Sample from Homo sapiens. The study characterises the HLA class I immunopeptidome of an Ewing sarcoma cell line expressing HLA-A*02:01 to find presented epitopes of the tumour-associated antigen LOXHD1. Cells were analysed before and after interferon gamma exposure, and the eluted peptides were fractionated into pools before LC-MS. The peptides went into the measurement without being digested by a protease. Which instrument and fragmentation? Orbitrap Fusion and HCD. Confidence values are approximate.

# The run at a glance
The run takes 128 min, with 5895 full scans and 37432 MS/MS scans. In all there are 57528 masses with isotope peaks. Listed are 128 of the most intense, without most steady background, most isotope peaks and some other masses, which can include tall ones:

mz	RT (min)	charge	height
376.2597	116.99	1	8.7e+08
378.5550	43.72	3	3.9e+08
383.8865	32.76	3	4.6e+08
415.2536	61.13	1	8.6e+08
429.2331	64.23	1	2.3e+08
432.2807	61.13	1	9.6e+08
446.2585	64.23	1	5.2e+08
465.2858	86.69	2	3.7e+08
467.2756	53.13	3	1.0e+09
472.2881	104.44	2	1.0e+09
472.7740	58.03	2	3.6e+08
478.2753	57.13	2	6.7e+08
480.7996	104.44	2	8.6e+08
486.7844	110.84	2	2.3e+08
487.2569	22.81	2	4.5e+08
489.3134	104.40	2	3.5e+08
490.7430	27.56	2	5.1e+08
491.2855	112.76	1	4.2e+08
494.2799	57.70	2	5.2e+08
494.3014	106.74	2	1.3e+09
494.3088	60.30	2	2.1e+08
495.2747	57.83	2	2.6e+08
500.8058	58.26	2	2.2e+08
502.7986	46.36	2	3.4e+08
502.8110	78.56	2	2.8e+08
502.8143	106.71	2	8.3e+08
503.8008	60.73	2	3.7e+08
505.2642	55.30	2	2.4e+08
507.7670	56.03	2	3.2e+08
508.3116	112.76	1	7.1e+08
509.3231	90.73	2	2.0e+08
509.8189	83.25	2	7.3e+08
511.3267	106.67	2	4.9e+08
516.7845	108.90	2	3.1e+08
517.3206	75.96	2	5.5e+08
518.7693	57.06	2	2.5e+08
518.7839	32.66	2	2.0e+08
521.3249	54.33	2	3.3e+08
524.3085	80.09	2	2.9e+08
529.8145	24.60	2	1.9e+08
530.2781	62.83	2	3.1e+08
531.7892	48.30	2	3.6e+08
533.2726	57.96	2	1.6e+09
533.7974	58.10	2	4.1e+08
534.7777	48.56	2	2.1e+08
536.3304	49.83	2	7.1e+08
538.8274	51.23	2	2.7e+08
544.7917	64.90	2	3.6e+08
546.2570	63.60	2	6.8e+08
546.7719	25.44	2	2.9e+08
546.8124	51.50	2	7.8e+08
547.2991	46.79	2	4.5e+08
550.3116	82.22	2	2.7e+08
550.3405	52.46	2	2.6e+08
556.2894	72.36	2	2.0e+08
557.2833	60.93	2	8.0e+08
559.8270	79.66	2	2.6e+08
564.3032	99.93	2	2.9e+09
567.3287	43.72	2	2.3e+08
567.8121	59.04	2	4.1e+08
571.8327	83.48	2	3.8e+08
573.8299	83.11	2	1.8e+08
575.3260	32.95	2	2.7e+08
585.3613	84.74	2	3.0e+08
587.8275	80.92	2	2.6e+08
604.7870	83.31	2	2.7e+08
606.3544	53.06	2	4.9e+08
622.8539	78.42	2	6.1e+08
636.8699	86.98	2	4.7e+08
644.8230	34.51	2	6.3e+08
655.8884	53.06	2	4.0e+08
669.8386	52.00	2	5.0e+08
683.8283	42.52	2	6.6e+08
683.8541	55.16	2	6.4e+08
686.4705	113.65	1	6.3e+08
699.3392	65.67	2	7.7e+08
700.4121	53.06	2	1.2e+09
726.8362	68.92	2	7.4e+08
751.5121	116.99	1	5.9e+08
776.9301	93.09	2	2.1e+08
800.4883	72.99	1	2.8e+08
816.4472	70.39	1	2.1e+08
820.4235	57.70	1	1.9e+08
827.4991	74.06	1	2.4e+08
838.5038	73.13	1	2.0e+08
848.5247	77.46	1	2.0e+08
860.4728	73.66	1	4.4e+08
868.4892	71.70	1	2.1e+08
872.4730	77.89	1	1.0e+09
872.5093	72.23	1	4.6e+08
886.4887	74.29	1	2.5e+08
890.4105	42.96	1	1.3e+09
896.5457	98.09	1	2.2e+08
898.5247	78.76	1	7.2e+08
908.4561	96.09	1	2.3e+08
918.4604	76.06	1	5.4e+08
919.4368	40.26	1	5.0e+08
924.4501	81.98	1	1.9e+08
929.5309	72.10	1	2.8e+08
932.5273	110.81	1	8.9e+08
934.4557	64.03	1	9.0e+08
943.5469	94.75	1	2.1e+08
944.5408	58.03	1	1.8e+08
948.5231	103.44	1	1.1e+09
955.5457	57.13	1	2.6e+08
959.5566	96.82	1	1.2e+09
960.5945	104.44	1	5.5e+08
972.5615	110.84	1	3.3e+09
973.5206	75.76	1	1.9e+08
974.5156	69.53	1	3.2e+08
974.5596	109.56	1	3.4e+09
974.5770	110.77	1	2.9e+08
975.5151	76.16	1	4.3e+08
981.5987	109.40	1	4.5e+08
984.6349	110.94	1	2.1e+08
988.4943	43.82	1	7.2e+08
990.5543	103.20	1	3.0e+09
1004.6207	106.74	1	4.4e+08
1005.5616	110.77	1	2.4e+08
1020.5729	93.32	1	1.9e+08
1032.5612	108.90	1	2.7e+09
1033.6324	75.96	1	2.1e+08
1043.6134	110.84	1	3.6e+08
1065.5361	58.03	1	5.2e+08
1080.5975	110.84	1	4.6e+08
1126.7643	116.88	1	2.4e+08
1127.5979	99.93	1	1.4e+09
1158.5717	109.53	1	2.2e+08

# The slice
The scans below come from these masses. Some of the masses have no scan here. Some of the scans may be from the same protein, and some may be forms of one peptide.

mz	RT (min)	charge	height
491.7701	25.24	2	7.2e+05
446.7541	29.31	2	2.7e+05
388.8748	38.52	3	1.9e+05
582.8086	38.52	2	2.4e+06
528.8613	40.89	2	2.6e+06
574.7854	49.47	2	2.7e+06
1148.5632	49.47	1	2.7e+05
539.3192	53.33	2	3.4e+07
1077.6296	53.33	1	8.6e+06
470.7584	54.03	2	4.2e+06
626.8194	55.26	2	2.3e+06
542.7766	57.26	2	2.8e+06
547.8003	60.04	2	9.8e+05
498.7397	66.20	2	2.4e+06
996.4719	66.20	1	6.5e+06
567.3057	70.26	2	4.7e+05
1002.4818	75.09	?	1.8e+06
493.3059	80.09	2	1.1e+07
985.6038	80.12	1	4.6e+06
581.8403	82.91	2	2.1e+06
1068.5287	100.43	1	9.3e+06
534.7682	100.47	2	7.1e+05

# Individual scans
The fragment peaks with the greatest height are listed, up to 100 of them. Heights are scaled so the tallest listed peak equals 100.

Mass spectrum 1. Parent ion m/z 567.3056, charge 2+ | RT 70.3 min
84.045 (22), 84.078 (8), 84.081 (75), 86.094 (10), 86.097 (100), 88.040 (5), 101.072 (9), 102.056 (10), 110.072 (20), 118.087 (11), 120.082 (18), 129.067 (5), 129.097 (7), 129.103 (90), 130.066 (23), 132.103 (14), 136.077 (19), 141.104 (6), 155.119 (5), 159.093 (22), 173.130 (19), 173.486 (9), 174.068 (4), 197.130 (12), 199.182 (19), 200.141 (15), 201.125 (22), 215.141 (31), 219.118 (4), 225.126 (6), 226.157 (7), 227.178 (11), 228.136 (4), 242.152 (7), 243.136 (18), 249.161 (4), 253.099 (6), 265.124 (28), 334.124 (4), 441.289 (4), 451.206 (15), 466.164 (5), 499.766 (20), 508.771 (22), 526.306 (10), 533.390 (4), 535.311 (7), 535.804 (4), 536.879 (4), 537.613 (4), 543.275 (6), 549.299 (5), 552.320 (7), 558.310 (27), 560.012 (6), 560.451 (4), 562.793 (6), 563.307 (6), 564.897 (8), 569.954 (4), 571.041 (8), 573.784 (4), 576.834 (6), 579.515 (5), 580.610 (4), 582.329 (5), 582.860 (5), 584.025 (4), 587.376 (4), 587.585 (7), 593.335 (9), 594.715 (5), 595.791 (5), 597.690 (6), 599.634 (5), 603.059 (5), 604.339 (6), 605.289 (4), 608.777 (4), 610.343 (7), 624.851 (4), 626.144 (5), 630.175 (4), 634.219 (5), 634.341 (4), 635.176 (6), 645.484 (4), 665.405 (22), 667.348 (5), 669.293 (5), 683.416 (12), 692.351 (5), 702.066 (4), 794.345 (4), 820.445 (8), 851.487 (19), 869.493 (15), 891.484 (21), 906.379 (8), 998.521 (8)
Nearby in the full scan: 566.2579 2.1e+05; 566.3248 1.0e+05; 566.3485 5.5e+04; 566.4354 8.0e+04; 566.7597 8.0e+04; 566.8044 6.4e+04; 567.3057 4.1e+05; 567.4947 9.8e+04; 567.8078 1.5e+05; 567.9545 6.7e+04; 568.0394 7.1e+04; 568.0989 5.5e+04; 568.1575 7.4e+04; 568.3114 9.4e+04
ID: ELAKQLWM(ox)V
Certainty: very strong, 99%
Runners-up: none in contention
Fragment annotation: 84.045 E-18 immonium | 84.081 K-17 immonium | 86.097 L/I immonium | 101.072 Q immonium | 102.056 a(1) | 118.087 y(1) | 159.093 W immonium | 201.125 y(2)-64 | 215.141 a(2) | 225.126 b(2)-18 | 243.136 b(2) | 265.124 y(2) | 441.289 int. LAKQ | 451.206 y(3) | 499.766 b(8)-18^2+ | 508.771 b(8)^2+ | 535.311 prec-64^2+ | 552.320 b(5)-18 | 558.310 prec-18^2+ | 665.405 b(6)-18 | 683.416 b(6) | 692.351 y(5) | 820.445 y(6) | 851.487 b(7)-18 | 869.493 b(7) | 891.484 y(7) | 998.521 b(8)-18

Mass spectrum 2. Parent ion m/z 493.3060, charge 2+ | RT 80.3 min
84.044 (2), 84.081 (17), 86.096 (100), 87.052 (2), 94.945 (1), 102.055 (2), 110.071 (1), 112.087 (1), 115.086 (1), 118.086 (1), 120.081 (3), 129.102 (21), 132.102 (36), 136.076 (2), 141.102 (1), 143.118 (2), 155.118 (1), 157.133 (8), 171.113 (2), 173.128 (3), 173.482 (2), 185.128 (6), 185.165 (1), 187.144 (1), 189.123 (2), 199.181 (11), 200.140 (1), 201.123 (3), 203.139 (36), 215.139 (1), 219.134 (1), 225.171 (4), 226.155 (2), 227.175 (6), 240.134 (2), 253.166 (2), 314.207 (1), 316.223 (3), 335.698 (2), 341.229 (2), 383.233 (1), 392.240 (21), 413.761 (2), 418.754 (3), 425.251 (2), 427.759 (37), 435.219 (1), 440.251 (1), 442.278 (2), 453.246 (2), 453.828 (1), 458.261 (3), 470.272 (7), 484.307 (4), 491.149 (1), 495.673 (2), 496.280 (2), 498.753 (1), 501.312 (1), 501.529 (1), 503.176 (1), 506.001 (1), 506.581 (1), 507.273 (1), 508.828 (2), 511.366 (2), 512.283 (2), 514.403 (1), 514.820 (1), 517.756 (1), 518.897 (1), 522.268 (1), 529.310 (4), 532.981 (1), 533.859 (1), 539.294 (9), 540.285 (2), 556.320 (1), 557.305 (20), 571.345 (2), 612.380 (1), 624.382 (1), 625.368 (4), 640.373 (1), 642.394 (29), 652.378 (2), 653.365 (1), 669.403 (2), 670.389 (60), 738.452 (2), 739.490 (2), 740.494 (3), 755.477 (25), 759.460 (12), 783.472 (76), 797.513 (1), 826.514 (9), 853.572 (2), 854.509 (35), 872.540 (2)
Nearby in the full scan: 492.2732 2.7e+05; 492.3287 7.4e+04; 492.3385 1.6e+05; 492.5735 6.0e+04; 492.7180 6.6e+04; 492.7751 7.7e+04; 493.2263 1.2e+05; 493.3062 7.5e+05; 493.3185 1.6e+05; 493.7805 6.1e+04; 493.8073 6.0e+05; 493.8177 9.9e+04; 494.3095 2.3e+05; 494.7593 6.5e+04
ID: RLAESLLAL
Certainty: very strong, 99%
Runners-up: none in contention
Fragment annotation: 84.044 E-18 immonium | 86.096 L/I immonium | 102.055 E immonium | 112.087 R-17 immonium | 132.102 y(1) | 173.128 int. SL-28 | 185.128 y(2)-18 | 199.181 int. LL-28 | 201.123 int. SL | 203.139 y(2) | 227.175 int. LL | 253.166 b(2)-17 | 314.207 int. SLL | 316.223 y(3) | 335.698 b(6)^2+ | 341.229 b(3) | 383.233 b(7)-18^2+ | 392.240 b(7)^2+ | 418.754 b(8)-18^2+ | 427.759 b(8)^2+ | 442.278 a(4) | 453.246 b(4)-17 | 470.272 b(4) | 529.310 a(5) | 539.294 b(5)-18 | 557.305 b(5) | 642.394 a(6) | 652.378 b(6)-18 | 653.365 b(6)-17 | 670.389 b(6) | 755.477 a(7) | 783.472 b(7) | 826.514 a(8) | 854.509 b(8)

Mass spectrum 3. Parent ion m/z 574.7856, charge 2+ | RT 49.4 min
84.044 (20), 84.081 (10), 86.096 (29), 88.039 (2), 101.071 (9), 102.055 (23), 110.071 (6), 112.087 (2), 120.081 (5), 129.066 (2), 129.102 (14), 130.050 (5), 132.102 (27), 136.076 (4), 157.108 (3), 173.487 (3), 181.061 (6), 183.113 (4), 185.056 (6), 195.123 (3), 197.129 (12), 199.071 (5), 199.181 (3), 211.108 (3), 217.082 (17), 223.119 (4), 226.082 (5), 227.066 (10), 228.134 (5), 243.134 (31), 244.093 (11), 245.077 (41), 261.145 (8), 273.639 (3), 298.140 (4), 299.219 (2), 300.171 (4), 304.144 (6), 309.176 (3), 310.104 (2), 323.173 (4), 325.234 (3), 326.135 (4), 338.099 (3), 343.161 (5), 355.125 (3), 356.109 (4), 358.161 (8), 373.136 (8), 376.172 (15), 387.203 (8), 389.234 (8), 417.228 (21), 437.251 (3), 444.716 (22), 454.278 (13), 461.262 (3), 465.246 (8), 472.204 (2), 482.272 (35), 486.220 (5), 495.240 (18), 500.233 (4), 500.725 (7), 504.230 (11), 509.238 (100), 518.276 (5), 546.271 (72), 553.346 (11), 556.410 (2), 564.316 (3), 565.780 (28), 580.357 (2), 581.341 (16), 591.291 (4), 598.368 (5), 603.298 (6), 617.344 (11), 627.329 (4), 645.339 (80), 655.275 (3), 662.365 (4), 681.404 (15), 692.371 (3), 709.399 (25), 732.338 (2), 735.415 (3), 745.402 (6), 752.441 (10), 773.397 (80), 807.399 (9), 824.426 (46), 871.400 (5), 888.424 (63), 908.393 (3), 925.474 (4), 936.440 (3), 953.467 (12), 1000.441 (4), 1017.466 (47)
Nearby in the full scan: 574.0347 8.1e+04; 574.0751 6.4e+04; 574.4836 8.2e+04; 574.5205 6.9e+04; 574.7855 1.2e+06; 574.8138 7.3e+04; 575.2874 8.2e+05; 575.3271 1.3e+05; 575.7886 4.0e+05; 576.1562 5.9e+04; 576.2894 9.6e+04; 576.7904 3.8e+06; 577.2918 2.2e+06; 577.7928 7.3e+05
ID: RM(ox)IEVQDEL
Certainty: very strong, 99%
Runners-up: none in contention
Fragment annotation: 84.044 E-18 immonium | 86.096 L/I immonium | 88.039 D immonium | 101.071 Q immonium | 102.055 E immonium | 112.087 R-17 immonium | 132.102 y(1) | 217.082 int. DE-28 | 227.066 int. DE-18 | 228.134 int. VQ | 243.134 y(2)-18 | 244.093 int. QD | 245.077 int. DE | 261.145 y(2) | 273.639 b(4)^2+ | 304.144 b(2) | 323.173 b(5)^2+ | 343.161 int. VQD | 355.125 int. QDE-18 | 358.161 y(3)-18 | 373.136 int. QDE | 376.172 y(3) | 387.203 b(6)^2+ | 389.234 a(3) | 417.228 b(3) | 444.716 b(7)^2+ | 472.204 int. EVQD | 482.272 b(4)-64 | 486.220 y(4)-18 | 500.233 b(8)-18^2+ | 500.725 b(8)-17^2+ | 504.230 y(4) | 509.238 b(8)^2+ | 518.276 a(4) | 546.271 b(4) | 565.780 prec-18^2+ | 581.341 b(5)-64 | 603.298 y(5) | 617.344 a(5) | 627.329 b(5)-18 | 645.339 b(5) | 709.399 b(6)-64 | 732.338 y(6) | 745.402 a(6) | 773.397 b(6) | 824.426 b(7)-64 | 871.400 b(7)-17 | 888.424 b(7) | 953.467 b(8)-64 | 1000.441 b(8)-17 | 1017.466 b(8)

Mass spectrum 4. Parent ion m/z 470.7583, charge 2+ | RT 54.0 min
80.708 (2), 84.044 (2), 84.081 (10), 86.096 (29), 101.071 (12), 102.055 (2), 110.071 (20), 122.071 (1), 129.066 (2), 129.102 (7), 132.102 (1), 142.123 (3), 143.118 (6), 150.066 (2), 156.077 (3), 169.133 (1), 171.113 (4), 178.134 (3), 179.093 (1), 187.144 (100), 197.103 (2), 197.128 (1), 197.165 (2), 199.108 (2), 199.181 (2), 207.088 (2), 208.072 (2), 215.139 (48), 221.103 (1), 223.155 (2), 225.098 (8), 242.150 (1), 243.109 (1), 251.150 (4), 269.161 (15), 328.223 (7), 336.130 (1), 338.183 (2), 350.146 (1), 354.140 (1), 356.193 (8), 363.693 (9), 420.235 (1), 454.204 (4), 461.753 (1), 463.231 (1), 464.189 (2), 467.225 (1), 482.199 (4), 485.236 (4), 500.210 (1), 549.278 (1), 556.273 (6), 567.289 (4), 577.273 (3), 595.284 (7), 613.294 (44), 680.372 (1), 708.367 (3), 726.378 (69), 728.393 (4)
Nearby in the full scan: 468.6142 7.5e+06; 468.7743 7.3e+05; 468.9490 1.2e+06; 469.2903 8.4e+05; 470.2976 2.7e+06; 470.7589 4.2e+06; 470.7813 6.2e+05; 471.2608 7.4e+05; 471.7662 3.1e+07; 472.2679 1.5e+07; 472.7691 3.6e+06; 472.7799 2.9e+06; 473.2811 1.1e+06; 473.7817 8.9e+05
ID: TLLGAESHL
Certainty: very strong, 99%
Runners-up: none in contention
Fragment annotation: 84.044 E-18 immonium | 86.096 L/I immonium | 101.071 int. GA-28 | 102.055 E immonium | 110.071 H immonium | 129.066 int. GA | 132.102 y(1) | 143.118 int. LG-28 | 171.113 int. LG | 187.144 a(2) | 197.103 int. SH-28 | 197.128 b(2)-18 | 207.088 int. SH-18 | 215.139 b(2) | 225.098 int. SH | 242.150 int. LGA | 251.150 y(2)-18 | 269.161 y(2) | 328.223 b(3) | 336.130 int. ESH-18 | 338.183 y(3)-18 | 354.140 int. ESH | 356.193 y(3) | 363.693 y(7)^2+ | 420.235 y(8)^2+ | 461.753 prec-18^2+ | 467.225 y(4)-18 | 485.236 y(4) | 556.273 y(5) | 595.284 y(6)-18 | 613.294 y(6) | 708.367 y(7)-18 | 726.378 y(7)

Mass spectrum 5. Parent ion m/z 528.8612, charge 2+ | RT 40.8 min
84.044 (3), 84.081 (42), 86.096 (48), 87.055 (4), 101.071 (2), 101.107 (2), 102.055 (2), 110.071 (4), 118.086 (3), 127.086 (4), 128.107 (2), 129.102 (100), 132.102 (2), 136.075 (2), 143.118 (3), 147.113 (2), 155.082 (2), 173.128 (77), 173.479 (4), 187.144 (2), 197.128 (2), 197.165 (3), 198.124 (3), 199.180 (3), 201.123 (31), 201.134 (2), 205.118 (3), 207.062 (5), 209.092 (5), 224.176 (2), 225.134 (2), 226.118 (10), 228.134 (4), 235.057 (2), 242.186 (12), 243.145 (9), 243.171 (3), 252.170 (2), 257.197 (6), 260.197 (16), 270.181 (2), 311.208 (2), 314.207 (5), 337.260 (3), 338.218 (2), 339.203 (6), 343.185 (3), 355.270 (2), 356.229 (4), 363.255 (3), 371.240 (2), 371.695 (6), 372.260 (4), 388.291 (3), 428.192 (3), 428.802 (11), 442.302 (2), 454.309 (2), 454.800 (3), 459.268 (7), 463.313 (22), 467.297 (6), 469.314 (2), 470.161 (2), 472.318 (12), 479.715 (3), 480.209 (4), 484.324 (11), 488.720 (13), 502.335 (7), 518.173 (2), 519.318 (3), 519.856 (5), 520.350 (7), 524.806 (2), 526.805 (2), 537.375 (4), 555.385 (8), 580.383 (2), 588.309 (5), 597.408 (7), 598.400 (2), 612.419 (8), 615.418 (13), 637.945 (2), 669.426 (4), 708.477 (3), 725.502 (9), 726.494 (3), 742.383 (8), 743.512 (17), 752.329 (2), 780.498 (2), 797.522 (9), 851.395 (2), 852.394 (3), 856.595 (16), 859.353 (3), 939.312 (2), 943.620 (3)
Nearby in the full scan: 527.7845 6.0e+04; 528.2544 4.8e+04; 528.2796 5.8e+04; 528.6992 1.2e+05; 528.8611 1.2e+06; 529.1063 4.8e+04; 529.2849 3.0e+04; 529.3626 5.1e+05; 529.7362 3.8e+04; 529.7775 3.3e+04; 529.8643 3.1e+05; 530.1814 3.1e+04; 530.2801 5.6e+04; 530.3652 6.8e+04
ID: SLLKLNKKL
Certainty: very strong, 99%
Runners-up: none in contention
Fragment annotation: 84.081 K-17 immonium | 86.096 L/I immonium | 87.055 N immonium | 101.107 K immonium | 132.102 y(1) | 173.128 a(2) | 201.123 b(2) | 228.134 int. LN | 242.186 y(2)-18 | 243.145 int. NK | 243.171 y(2)-17 | 257.197 int. KK | 260.197 y(2) | 314.207 b(3) | 355.270 int. LLK | 356.229 int. KLN | 371.240 int. NKK | 372.260 y(6)^2+ | 388.291 y(3) | 428.802 y(7)^2+ | 442.302 b(4) | 454.309 b(8)-18^2+ | 454.800 b(8)-17^2+ | 463.313 b(8)^2+ | 469.314 int. LKLN | 484.324 y(4)-18 | 502.335 y(4) | 519.856 prec-18^2+ | 520.350 prec-17^2+ | 537.375 b(5)-18 | 555.385 b(5) | 615.418 y(5) | 669.426 b(6) | 743.512 y(6) | 780.498 b(7)-17 | 797.522 b(7) | 856.595 y(7)

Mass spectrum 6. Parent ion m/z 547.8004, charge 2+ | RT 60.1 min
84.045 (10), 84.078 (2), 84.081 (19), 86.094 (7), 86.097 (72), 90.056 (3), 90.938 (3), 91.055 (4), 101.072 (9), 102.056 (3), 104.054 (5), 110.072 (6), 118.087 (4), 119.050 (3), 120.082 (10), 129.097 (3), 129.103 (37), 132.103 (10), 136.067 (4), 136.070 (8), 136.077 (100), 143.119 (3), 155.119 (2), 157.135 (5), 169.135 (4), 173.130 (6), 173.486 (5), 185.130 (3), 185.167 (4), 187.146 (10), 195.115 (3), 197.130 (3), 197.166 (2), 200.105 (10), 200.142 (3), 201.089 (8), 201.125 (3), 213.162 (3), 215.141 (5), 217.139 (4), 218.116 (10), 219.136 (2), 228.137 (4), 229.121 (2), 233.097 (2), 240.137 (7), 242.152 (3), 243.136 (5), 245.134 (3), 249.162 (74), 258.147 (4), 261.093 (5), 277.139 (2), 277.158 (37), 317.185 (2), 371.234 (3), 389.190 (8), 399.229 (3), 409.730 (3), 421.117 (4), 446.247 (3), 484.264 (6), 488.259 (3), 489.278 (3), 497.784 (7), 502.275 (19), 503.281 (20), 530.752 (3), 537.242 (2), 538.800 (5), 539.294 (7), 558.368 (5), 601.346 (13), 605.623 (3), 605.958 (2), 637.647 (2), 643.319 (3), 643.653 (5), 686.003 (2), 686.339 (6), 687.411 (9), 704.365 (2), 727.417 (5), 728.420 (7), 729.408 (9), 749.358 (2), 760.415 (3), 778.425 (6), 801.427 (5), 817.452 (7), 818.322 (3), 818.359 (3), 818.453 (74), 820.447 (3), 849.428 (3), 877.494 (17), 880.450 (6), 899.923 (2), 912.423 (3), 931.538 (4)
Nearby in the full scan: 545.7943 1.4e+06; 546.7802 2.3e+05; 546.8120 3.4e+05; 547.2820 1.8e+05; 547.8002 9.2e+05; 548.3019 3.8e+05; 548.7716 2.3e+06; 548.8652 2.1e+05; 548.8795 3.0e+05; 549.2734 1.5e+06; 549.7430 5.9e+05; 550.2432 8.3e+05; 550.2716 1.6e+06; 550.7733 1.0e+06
ID: YIMEKIVQA
Certainty: very strong, 99%
Runners-up: none in contention
Fragment annotation: 84.045 E-18 immonium | 84.081 K-17 immonium | 86.097 L/I immonium | 90.056 y(1) | 101.072 Q immonium | 102.056 E immonium | 104.054 M immonium | 136.077 Y immonium | 185.167 int. IV-28 | 200.105 y(2)-18 | 200.142 int. VQ-28 | 201.089 y(2)-17 | 213.162 int. IV | 217.139 int. IM-28 | 218.116 y(2) | 228.137 int. VQ | 233.097 int. ME-28 | 240.137 int. EK-18 | 245.134 int. IM | 249.162 a(2) | 258.147 int. EK | 261.093 int. ME | 277.158 b(2) | 317.185 y(3) | 371.234 int. EKI | 389.190 int. MEK | 409.730 y(7)^2+ | 502.275 int. IMEK | 503.281 b(8)^2+ | 537.242 b(4) | 538.800 prec-18^2+ | 539.294 prec-17^2+ | 558.368 y(5) | 687.411 y(6) | 760.415 b(6)-18 | 778.425 b(6) | 801.427 y(7)-17 | 818.453 y(7) | 877.494 b(7) | 931.538 y(8)

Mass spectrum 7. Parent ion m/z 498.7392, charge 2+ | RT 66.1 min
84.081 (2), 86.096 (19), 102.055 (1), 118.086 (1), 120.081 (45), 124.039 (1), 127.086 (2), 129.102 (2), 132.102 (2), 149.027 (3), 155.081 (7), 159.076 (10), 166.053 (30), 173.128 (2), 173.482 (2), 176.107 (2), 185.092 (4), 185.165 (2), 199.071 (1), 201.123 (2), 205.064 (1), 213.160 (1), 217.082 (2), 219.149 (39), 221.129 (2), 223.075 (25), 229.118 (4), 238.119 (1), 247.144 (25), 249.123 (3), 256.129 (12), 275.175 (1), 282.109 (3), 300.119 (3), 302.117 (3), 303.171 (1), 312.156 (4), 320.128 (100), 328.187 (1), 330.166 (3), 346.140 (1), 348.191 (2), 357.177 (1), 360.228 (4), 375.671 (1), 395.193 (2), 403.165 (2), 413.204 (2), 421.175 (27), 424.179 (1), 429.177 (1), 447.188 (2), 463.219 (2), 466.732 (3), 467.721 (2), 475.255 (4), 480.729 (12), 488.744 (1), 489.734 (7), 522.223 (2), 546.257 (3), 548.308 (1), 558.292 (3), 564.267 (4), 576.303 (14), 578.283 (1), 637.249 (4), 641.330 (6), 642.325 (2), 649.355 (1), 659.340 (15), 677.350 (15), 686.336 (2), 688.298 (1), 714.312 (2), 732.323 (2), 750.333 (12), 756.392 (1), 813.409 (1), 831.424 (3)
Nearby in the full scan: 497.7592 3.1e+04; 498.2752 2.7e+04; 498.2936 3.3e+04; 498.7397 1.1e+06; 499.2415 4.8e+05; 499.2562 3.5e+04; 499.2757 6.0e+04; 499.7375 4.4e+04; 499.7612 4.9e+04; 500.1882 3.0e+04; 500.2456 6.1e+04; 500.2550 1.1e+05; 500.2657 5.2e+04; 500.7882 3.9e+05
ID: FVIDTTPGM(ox)
Certainty: very strong, 99%
Runners-up: none in contention
Fragment annotation: 86.096 L/I immonium | 102.055 y(1)-64 | 120.081 F immonium | 127.086 int. PG-28 | 155.081 int. PG | 159.076 y(2)-64 | 166.053 y(1) | 185.165 int. VI-28 | 199.071 int. DT-18 | 201.123 int. ID-28 | 205.064 y(2)-18 | 213.160 int. VI | 217.082 int. DT | 219.149 a(2) | 223.075 y(2) | 229.118 int. ID | 247.144 b(2) | 256.129 y(3)-64 | 302.117 y(3)-18 | 312.156 int. IDT-18 | 320.128 y(3) | 328.187 int. VID | 330.166 int. IDT | 357.177 y(4)-64 | 360.228 b(3) | 403.165 y(4)-18 | 421.175 y(4) | 475.255 b(4) | 489.734 prec-18^2+ | 522.223 y(5) | 548.308 a(5) | 558.292 b(5)-18 | 576.303 b(5) | 637.249 y(6) | 649.355 a(6) | 659.340 b(6)-18 | 677.350 b(6) | 686.336 y(7)-64 | 732.323 y(7)-18 | 750.333 y(7) | 756.392 b(7)-18 | 813.409 b(8)-18 | 831.424 b(8)

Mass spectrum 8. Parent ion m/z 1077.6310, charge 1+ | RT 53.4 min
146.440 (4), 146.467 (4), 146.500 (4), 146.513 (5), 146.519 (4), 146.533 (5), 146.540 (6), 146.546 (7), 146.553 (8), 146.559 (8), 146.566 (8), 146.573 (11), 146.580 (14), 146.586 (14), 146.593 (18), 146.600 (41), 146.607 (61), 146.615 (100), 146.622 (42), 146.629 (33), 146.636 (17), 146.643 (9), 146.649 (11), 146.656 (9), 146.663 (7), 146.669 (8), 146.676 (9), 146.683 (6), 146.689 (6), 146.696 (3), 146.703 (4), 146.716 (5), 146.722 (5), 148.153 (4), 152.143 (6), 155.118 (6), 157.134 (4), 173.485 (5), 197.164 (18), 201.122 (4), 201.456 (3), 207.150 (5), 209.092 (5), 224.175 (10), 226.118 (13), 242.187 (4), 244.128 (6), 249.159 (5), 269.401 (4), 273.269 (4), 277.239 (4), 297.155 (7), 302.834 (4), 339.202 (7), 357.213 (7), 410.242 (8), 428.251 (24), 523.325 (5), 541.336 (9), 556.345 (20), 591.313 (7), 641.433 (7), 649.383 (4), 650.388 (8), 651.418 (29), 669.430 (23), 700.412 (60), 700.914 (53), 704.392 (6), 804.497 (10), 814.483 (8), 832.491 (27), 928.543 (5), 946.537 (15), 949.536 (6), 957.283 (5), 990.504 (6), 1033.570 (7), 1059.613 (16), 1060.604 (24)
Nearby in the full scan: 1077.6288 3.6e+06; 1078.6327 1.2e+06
ID: KLADKLYNL
Certainty: strong, 90%
Runners-up: KLDAKLYNL - very weak, 5%
Two adjacent residues could be the other way round.
Fragment annotation for the leading candidate: 242.187 b(2) | 357.213 int. DKL | 410.242 b(4)-18 | 428.251 b(4) | 556.345 b(5) | 641.433 a(6) | 650.388 y(5) | 651.418 b(6)-18 | 669.430 b(6) | 804.497 a(7) | 814.483 b(7)-18 | 832.491 b(7) | 946.537 b(8) | 949.536 y(8) | 1059.613 prec-18 | 1060.604 prec-17

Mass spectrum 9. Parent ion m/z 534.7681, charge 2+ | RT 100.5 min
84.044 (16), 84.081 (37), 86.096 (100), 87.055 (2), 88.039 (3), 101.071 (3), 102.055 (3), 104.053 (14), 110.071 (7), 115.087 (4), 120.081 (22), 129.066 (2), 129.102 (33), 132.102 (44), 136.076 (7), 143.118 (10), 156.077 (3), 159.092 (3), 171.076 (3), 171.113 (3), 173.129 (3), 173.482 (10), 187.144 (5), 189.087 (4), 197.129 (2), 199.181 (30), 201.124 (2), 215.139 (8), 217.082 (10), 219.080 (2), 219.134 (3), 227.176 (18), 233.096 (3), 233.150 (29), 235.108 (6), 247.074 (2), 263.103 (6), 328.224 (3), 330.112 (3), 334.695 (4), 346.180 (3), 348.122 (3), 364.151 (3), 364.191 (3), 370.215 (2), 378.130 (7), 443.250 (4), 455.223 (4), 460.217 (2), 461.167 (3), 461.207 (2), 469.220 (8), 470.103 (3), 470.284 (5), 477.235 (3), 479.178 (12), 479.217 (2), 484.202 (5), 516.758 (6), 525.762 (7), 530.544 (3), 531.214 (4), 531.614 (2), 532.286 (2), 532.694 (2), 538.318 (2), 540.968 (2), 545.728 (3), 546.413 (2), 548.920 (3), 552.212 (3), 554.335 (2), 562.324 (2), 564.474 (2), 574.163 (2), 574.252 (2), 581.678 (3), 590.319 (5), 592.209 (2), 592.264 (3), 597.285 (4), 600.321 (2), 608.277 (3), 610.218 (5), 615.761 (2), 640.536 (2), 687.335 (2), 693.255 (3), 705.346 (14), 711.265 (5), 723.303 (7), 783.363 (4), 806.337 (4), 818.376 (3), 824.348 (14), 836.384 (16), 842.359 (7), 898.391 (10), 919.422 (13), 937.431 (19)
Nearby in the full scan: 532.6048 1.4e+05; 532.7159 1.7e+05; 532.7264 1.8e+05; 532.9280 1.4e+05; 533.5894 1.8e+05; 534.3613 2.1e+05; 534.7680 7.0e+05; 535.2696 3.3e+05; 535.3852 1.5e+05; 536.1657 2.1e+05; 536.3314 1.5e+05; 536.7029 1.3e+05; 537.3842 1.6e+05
ID: IITDFDMTL
Certainty: very strong, 99%
Runners-up: none in contention
Fragment annotation: 86.096 L/I immonium | 88.039 D immonium | 104.053 M immonium | 120.081 F immonium | 132.102 y(1) | 189.087 int. TD-28 | 199.181 a(2) | 215.139 y(2)-18 | 217.082 int. TD | 219.080 int. DM-28 | 227.176 b(2) | 233.096 int. MT | 233.150 y(2) | 235.108 int. DF-28 | 247.074 int. DM | 263.103 int. DF | 328.224 b(3) | 330.112 int. DMT-18 | 346.180 y(3)-18 | 348.122 int. DMT | 364.151 int. TDF | 364.191 y(3) | 378.130 int. DFD | 443.250 b(4) | 461.207 y(4)-18 | 477.235 int. ITDF | 479.178 int. TDFD | 479.217 y(4) | 525.762 prec-18^2+ | 562.324 a(5) | 590.319 b(5) | 608.277 y(5)-18 | 687.335 b(6)-18 | 705.346 b(6) | 723.303 y(6)-18 | 818.376 b(7)-18 | 824.348 y(7)-18 | 836.384 b(7) | 842.359 y(7) | 919.422 b(8)-18 | 937.431 b(8)

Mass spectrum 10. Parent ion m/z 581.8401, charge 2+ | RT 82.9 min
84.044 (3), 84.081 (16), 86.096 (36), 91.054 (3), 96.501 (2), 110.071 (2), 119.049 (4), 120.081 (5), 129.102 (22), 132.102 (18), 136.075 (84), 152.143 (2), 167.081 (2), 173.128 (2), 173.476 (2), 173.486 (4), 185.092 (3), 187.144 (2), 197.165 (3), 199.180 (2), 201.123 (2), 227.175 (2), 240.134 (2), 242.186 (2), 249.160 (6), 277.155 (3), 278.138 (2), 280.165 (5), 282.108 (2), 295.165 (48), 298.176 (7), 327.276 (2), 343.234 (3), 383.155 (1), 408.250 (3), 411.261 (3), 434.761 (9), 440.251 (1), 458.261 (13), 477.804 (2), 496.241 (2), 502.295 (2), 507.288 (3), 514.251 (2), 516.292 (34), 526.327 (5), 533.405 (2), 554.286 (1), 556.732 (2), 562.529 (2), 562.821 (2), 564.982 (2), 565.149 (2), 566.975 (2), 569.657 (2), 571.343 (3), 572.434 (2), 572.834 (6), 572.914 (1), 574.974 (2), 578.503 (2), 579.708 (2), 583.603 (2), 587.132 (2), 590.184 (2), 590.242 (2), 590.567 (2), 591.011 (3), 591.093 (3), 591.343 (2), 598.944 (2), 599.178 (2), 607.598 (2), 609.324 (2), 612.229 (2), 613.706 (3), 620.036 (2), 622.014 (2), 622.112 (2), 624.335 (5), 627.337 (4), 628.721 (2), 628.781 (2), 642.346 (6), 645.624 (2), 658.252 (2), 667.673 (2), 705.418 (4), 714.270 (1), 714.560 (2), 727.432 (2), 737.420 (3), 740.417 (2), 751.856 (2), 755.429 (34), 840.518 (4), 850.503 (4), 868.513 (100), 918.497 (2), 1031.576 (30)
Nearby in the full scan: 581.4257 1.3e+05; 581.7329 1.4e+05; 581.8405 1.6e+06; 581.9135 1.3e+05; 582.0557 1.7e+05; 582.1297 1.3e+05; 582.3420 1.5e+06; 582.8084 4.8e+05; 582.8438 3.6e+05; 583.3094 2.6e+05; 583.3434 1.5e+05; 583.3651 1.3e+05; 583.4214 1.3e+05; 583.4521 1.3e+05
ID: KLTDPSLLYL
Certainty: very strong, 99%
Runners-up: none in contention
Fragment annotation: 84.081 K-17 immonium | 86.096 L/I immonium | 132.102 y(1) | 136.075 Y immonium | 167.081 int. PS-18 | 173.128 int. SL-28 | 185.092 int. PS | 199.180 int. LL-28 | 201.123 int. SL | 227.175 int. LL | 242.186 b(2) | 277.155 y(2)-18 | 280.165 int. PSL-18 | 295.165 y(2) | 298.176 int. PSL | 343.234 b(3) | 408.250 y(3) | 411.261 int. PSLL | 434.761 b(8)^2+ | 440.251 b(4)-18 | 458.261 b(4) | 507.288 b(9)-18^2+ | 516.292 b(9)^2+ | 572.834 prec-18^2+ | 624.335 b(6)-18 | 642.346 b(6) | 705.418 y(6) | 727.432 a(7) | 737.420 b(7)-18 | 755.429 b(7) | 840.518 a(8) | 850.503 b(8)-18 | 868.513 b(8) | 1031.576 b(9)

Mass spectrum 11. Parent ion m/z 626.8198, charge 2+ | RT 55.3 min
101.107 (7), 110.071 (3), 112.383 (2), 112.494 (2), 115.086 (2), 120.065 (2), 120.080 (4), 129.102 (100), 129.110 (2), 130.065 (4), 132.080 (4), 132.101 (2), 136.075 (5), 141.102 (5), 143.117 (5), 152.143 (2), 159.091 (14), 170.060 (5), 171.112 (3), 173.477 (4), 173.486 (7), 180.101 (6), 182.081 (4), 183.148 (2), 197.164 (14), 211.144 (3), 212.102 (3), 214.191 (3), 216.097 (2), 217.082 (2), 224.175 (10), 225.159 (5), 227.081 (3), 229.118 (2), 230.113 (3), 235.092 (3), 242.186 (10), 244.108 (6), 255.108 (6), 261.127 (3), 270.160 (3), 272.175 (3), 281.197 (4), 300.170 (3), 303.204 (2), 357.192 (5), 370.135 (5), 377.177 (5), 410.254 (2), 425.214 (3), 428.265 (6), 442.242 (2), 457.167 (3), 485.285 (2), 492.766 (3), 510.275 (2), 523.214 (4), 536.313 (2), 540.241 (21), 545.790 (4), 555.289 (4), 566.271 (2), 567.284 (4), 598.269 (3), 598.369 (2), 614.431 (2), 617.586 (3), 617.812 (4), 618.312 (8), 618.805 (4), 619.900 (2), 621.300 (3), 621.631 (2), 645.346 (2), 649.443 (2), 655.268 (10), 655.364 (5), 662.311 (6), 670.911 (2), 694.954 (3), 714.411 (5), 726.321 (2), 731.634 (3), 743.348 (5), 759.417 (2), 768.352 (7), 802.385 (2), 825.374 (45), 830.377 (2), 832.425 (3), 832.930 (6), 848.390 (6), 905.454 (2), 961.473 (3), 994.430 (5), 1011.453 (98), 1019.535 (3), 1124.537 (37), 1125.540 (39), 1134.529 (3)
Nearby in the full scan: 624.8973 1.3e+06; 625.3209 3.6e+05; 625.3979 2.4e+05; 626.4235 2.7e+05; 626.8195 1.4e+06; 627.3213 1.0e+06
ID: KLWGIDRDSY
Certainty: very strong, 98%
Runners-up: none in contention
Fragment annotation: 101.107 a(1) | 136.075 Y immonium | 143.117 int. GI-28 | 159.091 W immonium | 171.112 int. GI | 182.081 y(1) | 214.191 a(2) | 224.175 b(2)-18 | 225.159 b(2)-17 | 229.118 int. ID | 242.186 b(2) | 244.108 int. WG | 272.175 int. LW-28 | 300.170 int. LW | 357.192 int. LWG | 410.254 b(3)-18 | 428.265 b(3) | 442.242 int. GIDR | 485.285 b(4) | 492.766 b(8)^2+ | 523.214 y(4)-17 | 540.241 y(4) | 598.369 b(5) | 617.812 prec-18^2+ | 618.312 prec-17^2+ | 655.268 y(5) | 768.352 y(6) | 825.374 y(7) | 994.430 y(8)-17 | 1011.453 y(8) | 1124.537 y(9) | 1125.540 y(9) M+1

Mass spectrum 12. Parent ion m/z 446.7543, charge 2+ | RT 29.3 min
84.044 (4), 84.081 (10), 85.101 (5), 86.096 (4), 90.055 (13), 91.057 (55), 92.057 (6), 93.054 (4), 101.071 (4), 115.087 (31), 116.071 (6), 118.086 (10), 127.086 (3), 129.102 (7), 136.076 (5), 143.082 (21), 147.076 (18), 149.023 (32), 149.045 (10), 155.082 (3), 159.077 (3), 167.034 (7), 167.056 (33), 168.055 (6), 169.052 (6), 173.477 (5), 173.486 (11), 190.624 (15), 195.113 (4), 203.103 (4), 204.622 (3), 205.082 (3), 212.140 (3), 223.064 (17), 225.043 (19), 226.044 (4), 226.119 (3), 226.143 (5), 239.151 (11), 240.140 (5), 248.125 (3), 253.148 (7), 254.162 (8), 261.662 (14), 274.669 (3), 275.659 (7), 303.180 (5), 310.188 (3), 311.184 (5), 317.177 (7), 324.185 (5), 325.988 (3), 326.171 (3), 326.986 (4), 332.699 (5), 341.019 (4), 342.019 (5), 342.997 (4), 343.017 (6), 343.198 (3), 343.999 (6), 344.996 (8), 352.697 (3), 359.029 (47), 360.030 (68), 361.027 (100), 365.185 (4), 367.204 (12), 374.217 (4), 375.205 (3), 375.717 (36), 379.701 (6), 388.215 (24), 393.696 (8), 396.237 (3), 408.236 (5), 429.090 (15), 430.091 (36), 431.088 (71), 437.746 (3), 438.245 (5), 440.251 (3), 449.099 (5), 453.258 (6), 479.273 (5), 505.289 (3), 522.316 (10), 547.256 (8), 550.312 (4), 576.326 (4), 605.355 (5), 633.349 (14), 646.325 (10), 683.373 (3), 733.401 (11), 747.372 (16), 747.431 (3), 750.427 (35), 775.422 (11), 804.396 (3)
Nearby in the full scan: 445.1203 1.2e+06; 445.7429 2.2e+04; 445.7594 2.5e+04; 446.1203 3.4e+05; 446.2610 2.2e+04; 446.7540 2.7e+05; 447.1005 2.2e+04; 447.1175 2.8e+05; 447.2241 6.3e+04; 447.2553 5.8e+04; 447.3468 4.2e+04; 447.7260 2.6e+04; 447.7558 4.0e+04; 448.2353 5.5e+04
ID: AAPRGPPQV
Certainty: strong, 85%
Runners-up: none in contention
Fragment annotation: 84.044 Q-17 immonium | 101.071 Q immonium | 115.087 a(2) | 118.086 y(1) | 143.082 b(2) | 212.140 a(3) | 275.659 b(6)^2+ | 311.184 int. PRG | 324.185 b(7)^2+ | 326.171 y(3)-17 | 343.198 y(3) | 367.204 y(7)-17^2+ | 375.717 y(7)^2+ | 379.701 b(8)-17^2+ | 388.215 b(8)^2+ | 396.237 b(4) | 408.236 int. PRGP | 437.746 prec-18^2+ | 438.245 prec-17^2+ | 440.251 y(4) | 453.258 b(5) | 505.289 int. PRGPP | 522.316 a(6) | 550.312 b(6) | 633.349 int. PRGPPQ | 733.401 y(7)-17 | 747.431 a(8) | 750.427 y(7) | 775.422 b(8)
Probable co-eluting peptide: KM(ox)VGDVTGA, charge 2, m/z 447.22; its peaks: 90.055 y(1) | 147.076 y(2) | 248.125 y(3) | 375.205 b(3) | 547.256 b(5) | 646.325 b(6) | 747.372 b(7) | 804.396 b(8)

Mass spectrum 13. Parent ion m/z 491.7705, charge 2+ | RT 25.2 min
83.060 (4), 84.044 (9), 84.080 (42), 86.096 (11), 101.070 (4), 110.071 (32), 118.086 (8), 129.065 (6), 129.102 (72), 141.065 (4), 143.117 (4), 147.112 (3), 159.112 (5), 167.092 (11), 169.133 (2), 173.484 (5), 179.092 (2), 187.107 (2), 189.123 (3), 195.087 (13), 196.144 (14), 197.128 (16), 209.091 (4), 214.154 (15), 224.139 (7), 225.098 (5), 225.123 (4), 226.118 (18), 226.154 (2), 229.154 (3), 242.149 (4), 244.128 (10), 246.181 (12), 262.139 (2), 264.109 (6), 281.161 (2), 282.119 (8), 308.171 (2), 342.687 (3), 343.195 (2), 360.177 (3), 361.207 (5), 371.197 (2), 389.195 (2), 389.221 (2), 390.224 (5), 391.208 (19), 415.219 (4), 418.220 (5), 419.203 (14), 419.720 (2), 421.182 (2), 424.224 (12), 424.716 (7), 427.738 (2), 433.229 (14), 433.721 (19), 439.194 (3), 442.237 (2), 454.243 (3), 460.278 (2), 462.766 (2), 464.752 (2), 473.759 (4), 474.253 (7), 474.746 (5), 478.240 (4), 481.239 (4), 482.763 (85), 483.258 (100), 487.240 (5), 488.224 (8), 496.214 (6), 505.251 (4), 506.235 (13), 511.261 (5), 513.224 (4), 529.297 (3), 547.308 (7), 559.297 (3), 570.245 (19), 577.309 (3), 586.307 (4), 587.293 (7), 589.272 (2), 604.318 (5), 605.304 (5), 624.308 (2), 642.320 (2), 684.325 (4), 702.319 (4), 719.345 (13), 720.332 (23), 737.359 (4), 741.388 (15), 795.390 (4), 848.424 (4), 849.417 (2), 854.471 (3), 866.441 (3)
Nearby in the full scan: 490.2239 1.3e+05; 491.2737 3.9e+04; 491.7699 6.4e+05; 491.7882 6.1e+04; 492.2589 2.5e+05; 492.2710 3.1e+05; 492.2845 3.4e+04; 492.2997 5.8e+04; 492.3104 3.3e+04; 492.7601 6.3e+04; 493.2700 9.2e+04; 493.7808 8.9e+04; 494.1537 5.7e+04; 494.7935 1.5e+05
ID: QLGHSVDKV
Certainty: very strong, 99%
Runners-up: none in contention
Fragment annotation: 84.044 Q-17 immonium | 84.080 K-17 immonium | 86.096 L/I immonium | 101.070 a(1) | 110.071 H immonium | 118.086 y(1) | 159.112 int. SV-28 | 167.092 int. GH-28 | 187.107 int. SV | 195.087 int. GH | 214.154 a(2) | 224.139 b(2)-18 | 225.098 int. HS | 225.123 b(2)-17 | 229.154 y(2)-17 | 242.149 b(2) | 244.128 int. DK | 246.181 y(2) | 264.109 int. GHS-18 | 281.161 b(3)-18 | 282.119 int. GHS | 308.171 int. LGH | 342.687 y(6)^2+ | 343.195 y(3)-18 | 360.177 b(7)-18^2+ | 361.207 y(3) | 371.197 y(7)^2+ | 418.220 b(4)-18 | 419.203 b(4)-17 | 424.224 b(8)-18^2+ | 424.716 b(8)-17^2+ | 427.738 y(8)^2+ | 433.229 b(8)^2+ | 439.194 int. HSVD | 460.278 y(4) | 482.763 prec-18^2+ | 483.258 prec-17^2+ | 505.251 b(5)-18 | 506.235 b(5)-17 | 529.297 y(5)-18 | 547.308 y(5) | 604.318 b(6)-18 | 605.304 b(6)-17 | 719.345 b(7)-18 | 720.332 b(7)-17 | 737.359 b(7) | 741.388 y(7) | 848.424 b(8)-17 | 854.471 y(8)

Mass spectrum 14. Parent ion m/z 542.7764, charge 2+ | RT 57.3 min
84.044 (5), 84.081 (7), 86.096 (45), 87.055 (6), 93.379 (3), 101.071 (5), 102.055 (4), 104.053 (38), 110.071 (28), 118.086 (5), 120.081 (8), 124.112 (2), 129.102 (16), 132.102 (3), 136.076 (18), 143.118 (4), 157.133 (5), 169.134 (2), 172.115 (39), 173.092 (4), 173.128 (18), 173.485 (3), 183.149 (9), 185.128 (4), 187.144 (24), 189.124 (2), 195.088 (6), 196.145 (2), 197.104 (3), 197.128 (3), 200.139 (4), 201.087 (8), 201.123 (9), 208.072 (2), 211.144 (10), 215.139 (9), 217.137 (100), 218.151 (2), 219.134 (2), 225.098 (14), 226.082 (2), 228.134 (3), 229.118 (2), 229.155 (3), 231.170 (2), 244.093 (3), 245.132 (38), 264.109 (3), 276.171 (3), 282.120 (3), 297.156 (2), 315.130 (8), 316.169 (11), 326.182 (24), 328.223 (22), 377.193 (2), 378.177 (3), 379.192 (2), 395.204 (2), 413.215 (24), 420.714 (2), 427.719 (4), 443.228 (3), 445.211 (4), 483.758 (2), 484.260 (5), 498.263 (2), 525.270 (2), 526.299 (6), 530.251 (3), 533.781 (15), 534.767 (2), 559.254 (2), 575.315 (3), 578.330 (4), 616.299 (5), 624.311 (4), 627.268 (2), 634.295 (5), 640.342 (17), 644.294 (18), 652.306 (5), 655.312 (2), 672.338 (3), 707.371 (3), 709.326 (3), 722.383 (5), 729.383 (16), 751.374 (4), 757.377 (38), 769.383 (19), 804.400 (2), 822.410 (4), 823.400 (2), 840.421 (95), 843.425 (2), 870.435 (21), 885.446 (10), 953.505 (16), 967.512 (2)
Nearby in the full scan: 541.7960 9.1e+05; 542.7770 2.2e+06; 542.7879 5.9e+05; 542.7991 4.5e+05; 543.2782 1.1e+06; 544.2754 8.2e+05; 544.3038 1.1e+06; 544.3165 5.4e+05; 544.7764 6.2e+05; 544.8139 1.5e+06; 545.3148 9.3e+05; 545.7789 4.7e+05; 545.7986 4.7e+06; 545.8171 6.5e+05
ID: MLAENISHGL
Certainty: very strong, 99%
Runners-up: none in contention
Fragment annotation: 84.044 E-18 immonium | 86.096 L/I immonium | 87.055 N immonium | 102.055 E immonium | 104.053 M immonium | 110.071 H immonium | 132.102 y(1) | 157.133 int. LA-28 | 173.092 int. AE-28 | 173.128 int. IS-28 | 185.128 int. LA | 189.124 y(2) | 195.088 int. HG | 197.104 int. SH-28 | 200.139 int. NI-28 | 201.087 int. AE | 201.123 int. IS | 217.137 a(2) | 225.098 int. SH | 226.082 int. EN-18 | 228.134 int. NI | 244.093 int. EN | 245.132 b(2) | 264.109 int. SHG-18 | 282.120 int. SHG | 315.130 int. AEN | 316.169 b(3) | 326.182 y(3) | 395.204 y(4)-18 | 413.215 y(4) | 420.714 y(8)^2+ | 445.211 b(4) | 526.299 y(5) | 559.254 b(5) | 640.342 y(6) | 655.312 b(6)-17 | 672.338 b(6) | 751.374 y(7)-18 | 769.383 y(7) | 822.410 y(8)-18 | 823.400 y(8)-17 | 840.421 y(8) | 953.505 y(9)

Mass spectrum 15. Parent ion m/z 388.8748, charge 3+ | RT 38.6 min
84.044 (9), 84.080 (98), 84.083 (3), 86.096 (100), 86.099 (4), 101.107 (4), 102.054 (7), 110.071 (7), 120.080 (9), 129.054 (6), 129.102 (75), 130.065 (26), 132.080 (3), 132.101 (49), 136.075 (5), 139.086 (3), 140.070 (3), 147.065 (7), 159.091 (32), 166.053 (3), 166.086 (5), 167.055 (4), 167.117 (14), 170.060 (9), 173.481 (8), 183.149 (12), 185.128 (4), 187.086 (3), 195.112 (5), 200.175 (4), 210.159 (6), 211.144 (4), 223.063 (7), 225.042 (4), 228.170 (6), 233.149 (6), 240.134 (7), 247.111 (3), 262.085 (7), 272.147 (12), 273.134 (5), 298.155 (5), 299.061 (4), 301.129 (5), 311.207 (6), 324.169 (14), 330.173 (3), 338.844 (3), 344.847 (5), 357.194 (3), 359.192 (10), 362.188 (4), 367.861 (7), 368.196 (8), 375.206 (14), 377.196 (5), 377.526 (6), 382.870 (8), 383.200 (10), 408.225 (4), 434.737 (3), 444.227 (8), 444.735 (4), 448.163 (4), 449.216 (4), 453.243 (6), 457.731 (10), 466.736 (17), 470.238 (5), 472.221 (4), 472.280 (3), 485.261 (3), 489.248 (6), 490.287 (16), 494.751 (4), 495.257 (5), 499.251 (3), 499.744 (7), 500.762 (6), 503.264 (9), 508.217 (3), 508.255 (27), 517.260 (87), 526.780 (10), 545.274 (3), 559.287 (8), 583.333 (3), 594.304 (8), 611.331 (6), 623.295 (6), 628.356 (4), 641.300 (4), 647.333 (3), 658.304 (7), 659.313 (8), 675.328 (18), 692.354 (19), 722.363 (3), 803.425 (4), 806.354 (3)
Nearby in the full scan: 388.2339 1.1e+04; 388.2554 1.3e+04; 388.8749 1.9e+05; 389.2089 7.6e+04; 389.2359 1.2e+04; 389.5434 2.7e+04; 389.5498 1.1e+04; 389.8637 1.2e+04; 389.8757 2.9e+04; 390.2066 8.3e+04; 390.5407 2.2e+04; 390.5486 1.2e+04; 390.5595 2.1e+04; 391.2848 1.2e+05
ID: KVM(ox)NWKETL
Certainty: very strong, 99%
Runners-up: none in contention
Fragment annotation: 84.044 E-18 immonium | 84.080 K-17 immonium | 86.096 L/I immonium | 101.107 a(1) | 102.054 E immonium | 132.101 y(1) | 159.091 W immonium | 200.175 a(2) | 210.159 b(2)-18 | 211.144 b(2)-17 | 228.170 b(2) | 233.149 y(2) | 247.111 int. VM(ox) | 262.085 int. M(ox)N | 273.134 int. NW-28 | 301.129 int. NW | 311.207 b(3)-64 | 330.173 y(5)-17^2+ | 357.194 b(3)-18 | 359.192 int. KET | 362.188 y(3) | 375.206 b(3) | 382.870 prec-18^3+ | 383.200 prec-17^3+ | 444.227 int. WKE | 448.163 int. M(ox)NW | 457.731 b(7)-18^2+ | 466.736 b(7)^2+ | 472.221 b(4)-17 | 472.280 y(4)-18 | 489.248 b(4) | 490.287 y(4) | 508.255 b(8)-18^2+ | 517.260 b(8)^2+ | 545.274 int. WKET | 611.331 b(5)-64 | 647.333 a(5) | 658.304 b(5)-17 | 675.328 b(5) | 803.425 b(6)

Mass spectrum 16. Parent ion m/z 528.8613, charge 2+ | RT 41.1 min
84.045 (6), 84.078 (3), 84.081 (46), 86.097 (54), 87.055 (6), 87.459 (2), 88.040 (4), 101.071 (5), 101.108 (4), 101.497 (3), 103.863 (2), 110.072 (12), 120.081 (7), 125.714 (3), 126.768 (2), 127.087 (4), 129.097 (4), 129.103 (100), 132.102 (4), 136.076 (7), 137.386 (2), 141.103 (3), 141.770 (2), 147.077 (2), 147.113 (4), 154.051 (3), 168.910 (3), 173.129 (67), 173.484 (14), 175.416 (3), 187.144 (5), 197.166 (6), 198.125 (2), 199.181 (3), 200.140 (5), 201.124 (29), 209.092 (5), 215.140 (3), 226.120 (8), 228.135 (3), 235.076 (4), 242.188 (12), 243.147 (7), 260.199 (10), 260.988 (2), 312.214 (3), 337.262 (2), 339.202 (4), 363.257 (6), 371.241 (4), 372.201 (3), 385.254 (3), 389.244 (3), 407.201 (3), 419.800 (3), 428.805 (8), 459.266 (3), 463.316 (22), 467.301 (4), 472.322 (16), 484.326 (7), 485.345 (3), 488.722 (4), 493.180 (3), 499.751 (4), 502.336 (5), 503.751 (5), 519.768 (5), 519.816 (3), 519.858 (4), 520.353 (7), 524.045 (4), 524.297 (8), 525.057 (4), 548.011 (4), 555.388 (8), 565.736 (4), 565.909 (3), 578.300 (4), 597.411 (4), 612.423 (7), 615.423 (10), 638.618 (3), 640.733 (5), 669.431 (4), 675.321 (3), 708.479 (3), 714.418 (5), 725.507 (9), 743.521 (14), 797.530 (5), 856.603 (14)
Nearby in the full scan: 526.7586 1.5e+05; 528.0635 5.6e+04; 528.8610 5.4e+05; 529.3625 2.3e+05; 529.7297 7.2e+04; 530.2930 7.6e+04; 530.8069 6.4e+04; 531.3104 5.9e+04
The same precursor as scan 5 and at about the same time. Shared peaks include that scan's b(8)^2+, y(1), y(2), y(4), y(5), y(6), y(7) and y(7)^2+.
ID: SLLKLNKKL
Certainty: very strong, 99%
Runners-up: none in contention
Fragment annotation: 84.081 K-17 immonium | 86.097 L/I immonium | 87.055 N immonium | 101.108 K immonium | 132.102 y(1) | 173.129 a(2) | 201.124 b(2) | 242.188 y(2)-18 | 260.199 y(2) | 371.241 int. NKK | 428.805 y(7)^2+ | 463.316 b(8)^2+ | 484.326 y(4)-18 | 485.345 y(8)^2+ | 502.336 y(4) | 519.858 prec-18^2+ | 520.353 prec-17^2+ | 555.388 b(5) | 615.423 y(5) | 669.431 b(6) | 743.521 y(6) | 797.530 b(7) | 856.603 y(7)

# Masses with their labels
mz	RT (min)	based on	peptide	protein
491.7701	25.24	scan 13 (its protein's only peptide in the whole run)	QLGHSVDKV	ELP3 (rests on one peptide)
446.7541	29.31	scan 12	AAPRGPPQV	EXOC8
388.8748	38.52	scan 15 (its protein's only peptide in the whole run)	KVM(ox)NWKETL	STK38 (or a close relative) (rests on one peptide)
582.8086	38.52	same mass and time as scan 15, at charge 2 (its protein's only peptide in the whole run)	KVM(ox)NWKETL	STK38 (or a close relative) (rests on one peptide)
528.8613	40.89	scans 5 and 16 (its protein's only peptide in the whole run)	SLLKLNKKL	NAB2 (rests on one peptide)
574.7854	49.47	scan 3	RM(ox)IEVQDEL	CENPU
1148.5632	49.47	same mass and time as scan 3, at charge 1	RM(ox)IEVQDEL	CENPU
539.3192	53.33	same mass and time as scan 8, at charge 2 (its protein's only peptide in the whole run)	KLADKLYNL	HDDC3 (rests on one peptide)
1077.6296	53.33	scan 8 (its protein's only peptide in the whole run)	KLADKLYNL	HDDC3 (rests on one peptide)
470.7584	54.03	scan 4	TLLGAESHL	CENPU
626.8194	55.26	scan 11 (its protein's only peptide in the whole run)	KLWGIDRDSY	PRKAR1A (or a close relative) (rests on one peptide)
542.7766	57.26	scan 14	MLAENISHGL	AMPD2
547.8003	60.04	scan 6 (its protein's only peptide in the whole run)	YIMEKIVQA	CCDC181 (rests on one peptide)
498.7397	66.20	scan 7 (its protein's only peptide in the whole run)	FVIDTTPGM(ox)	DNTTIP2 (rests on one peptide)
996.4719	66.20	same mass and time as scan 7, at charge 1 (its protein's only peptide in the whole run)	FVIDTTPGM(ox)	DNTTIP2 (rests on one peptide)
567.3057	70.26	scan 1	ELAKQLWM(ox)V	EXOC3
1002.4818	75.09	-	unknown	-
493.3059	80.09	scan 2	RLAESLLAL	UTP14A
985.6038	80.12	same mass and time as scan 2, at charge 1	RLAESLLAL	UTP14A
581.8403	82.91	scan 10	KLTDPSLLYL	EXOC3
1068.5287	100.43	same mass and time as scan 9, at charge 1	IITDFDMTL	NT5C3A
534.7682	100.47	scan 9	IITDFDMTL	NT5C3A

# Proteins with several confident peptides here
- Scans 1 and 10: 2 peptides of Exocyst complex component 3 (EXOC3, O60645). These scans cover residues 186-194 and 667-676 of its 745 residues.
- Scans 3 and 4: 2 peptides of Centromere protein U (CENPU, Q71F23). These scans cover residues 319-327 and 396-404 of its 418 residues.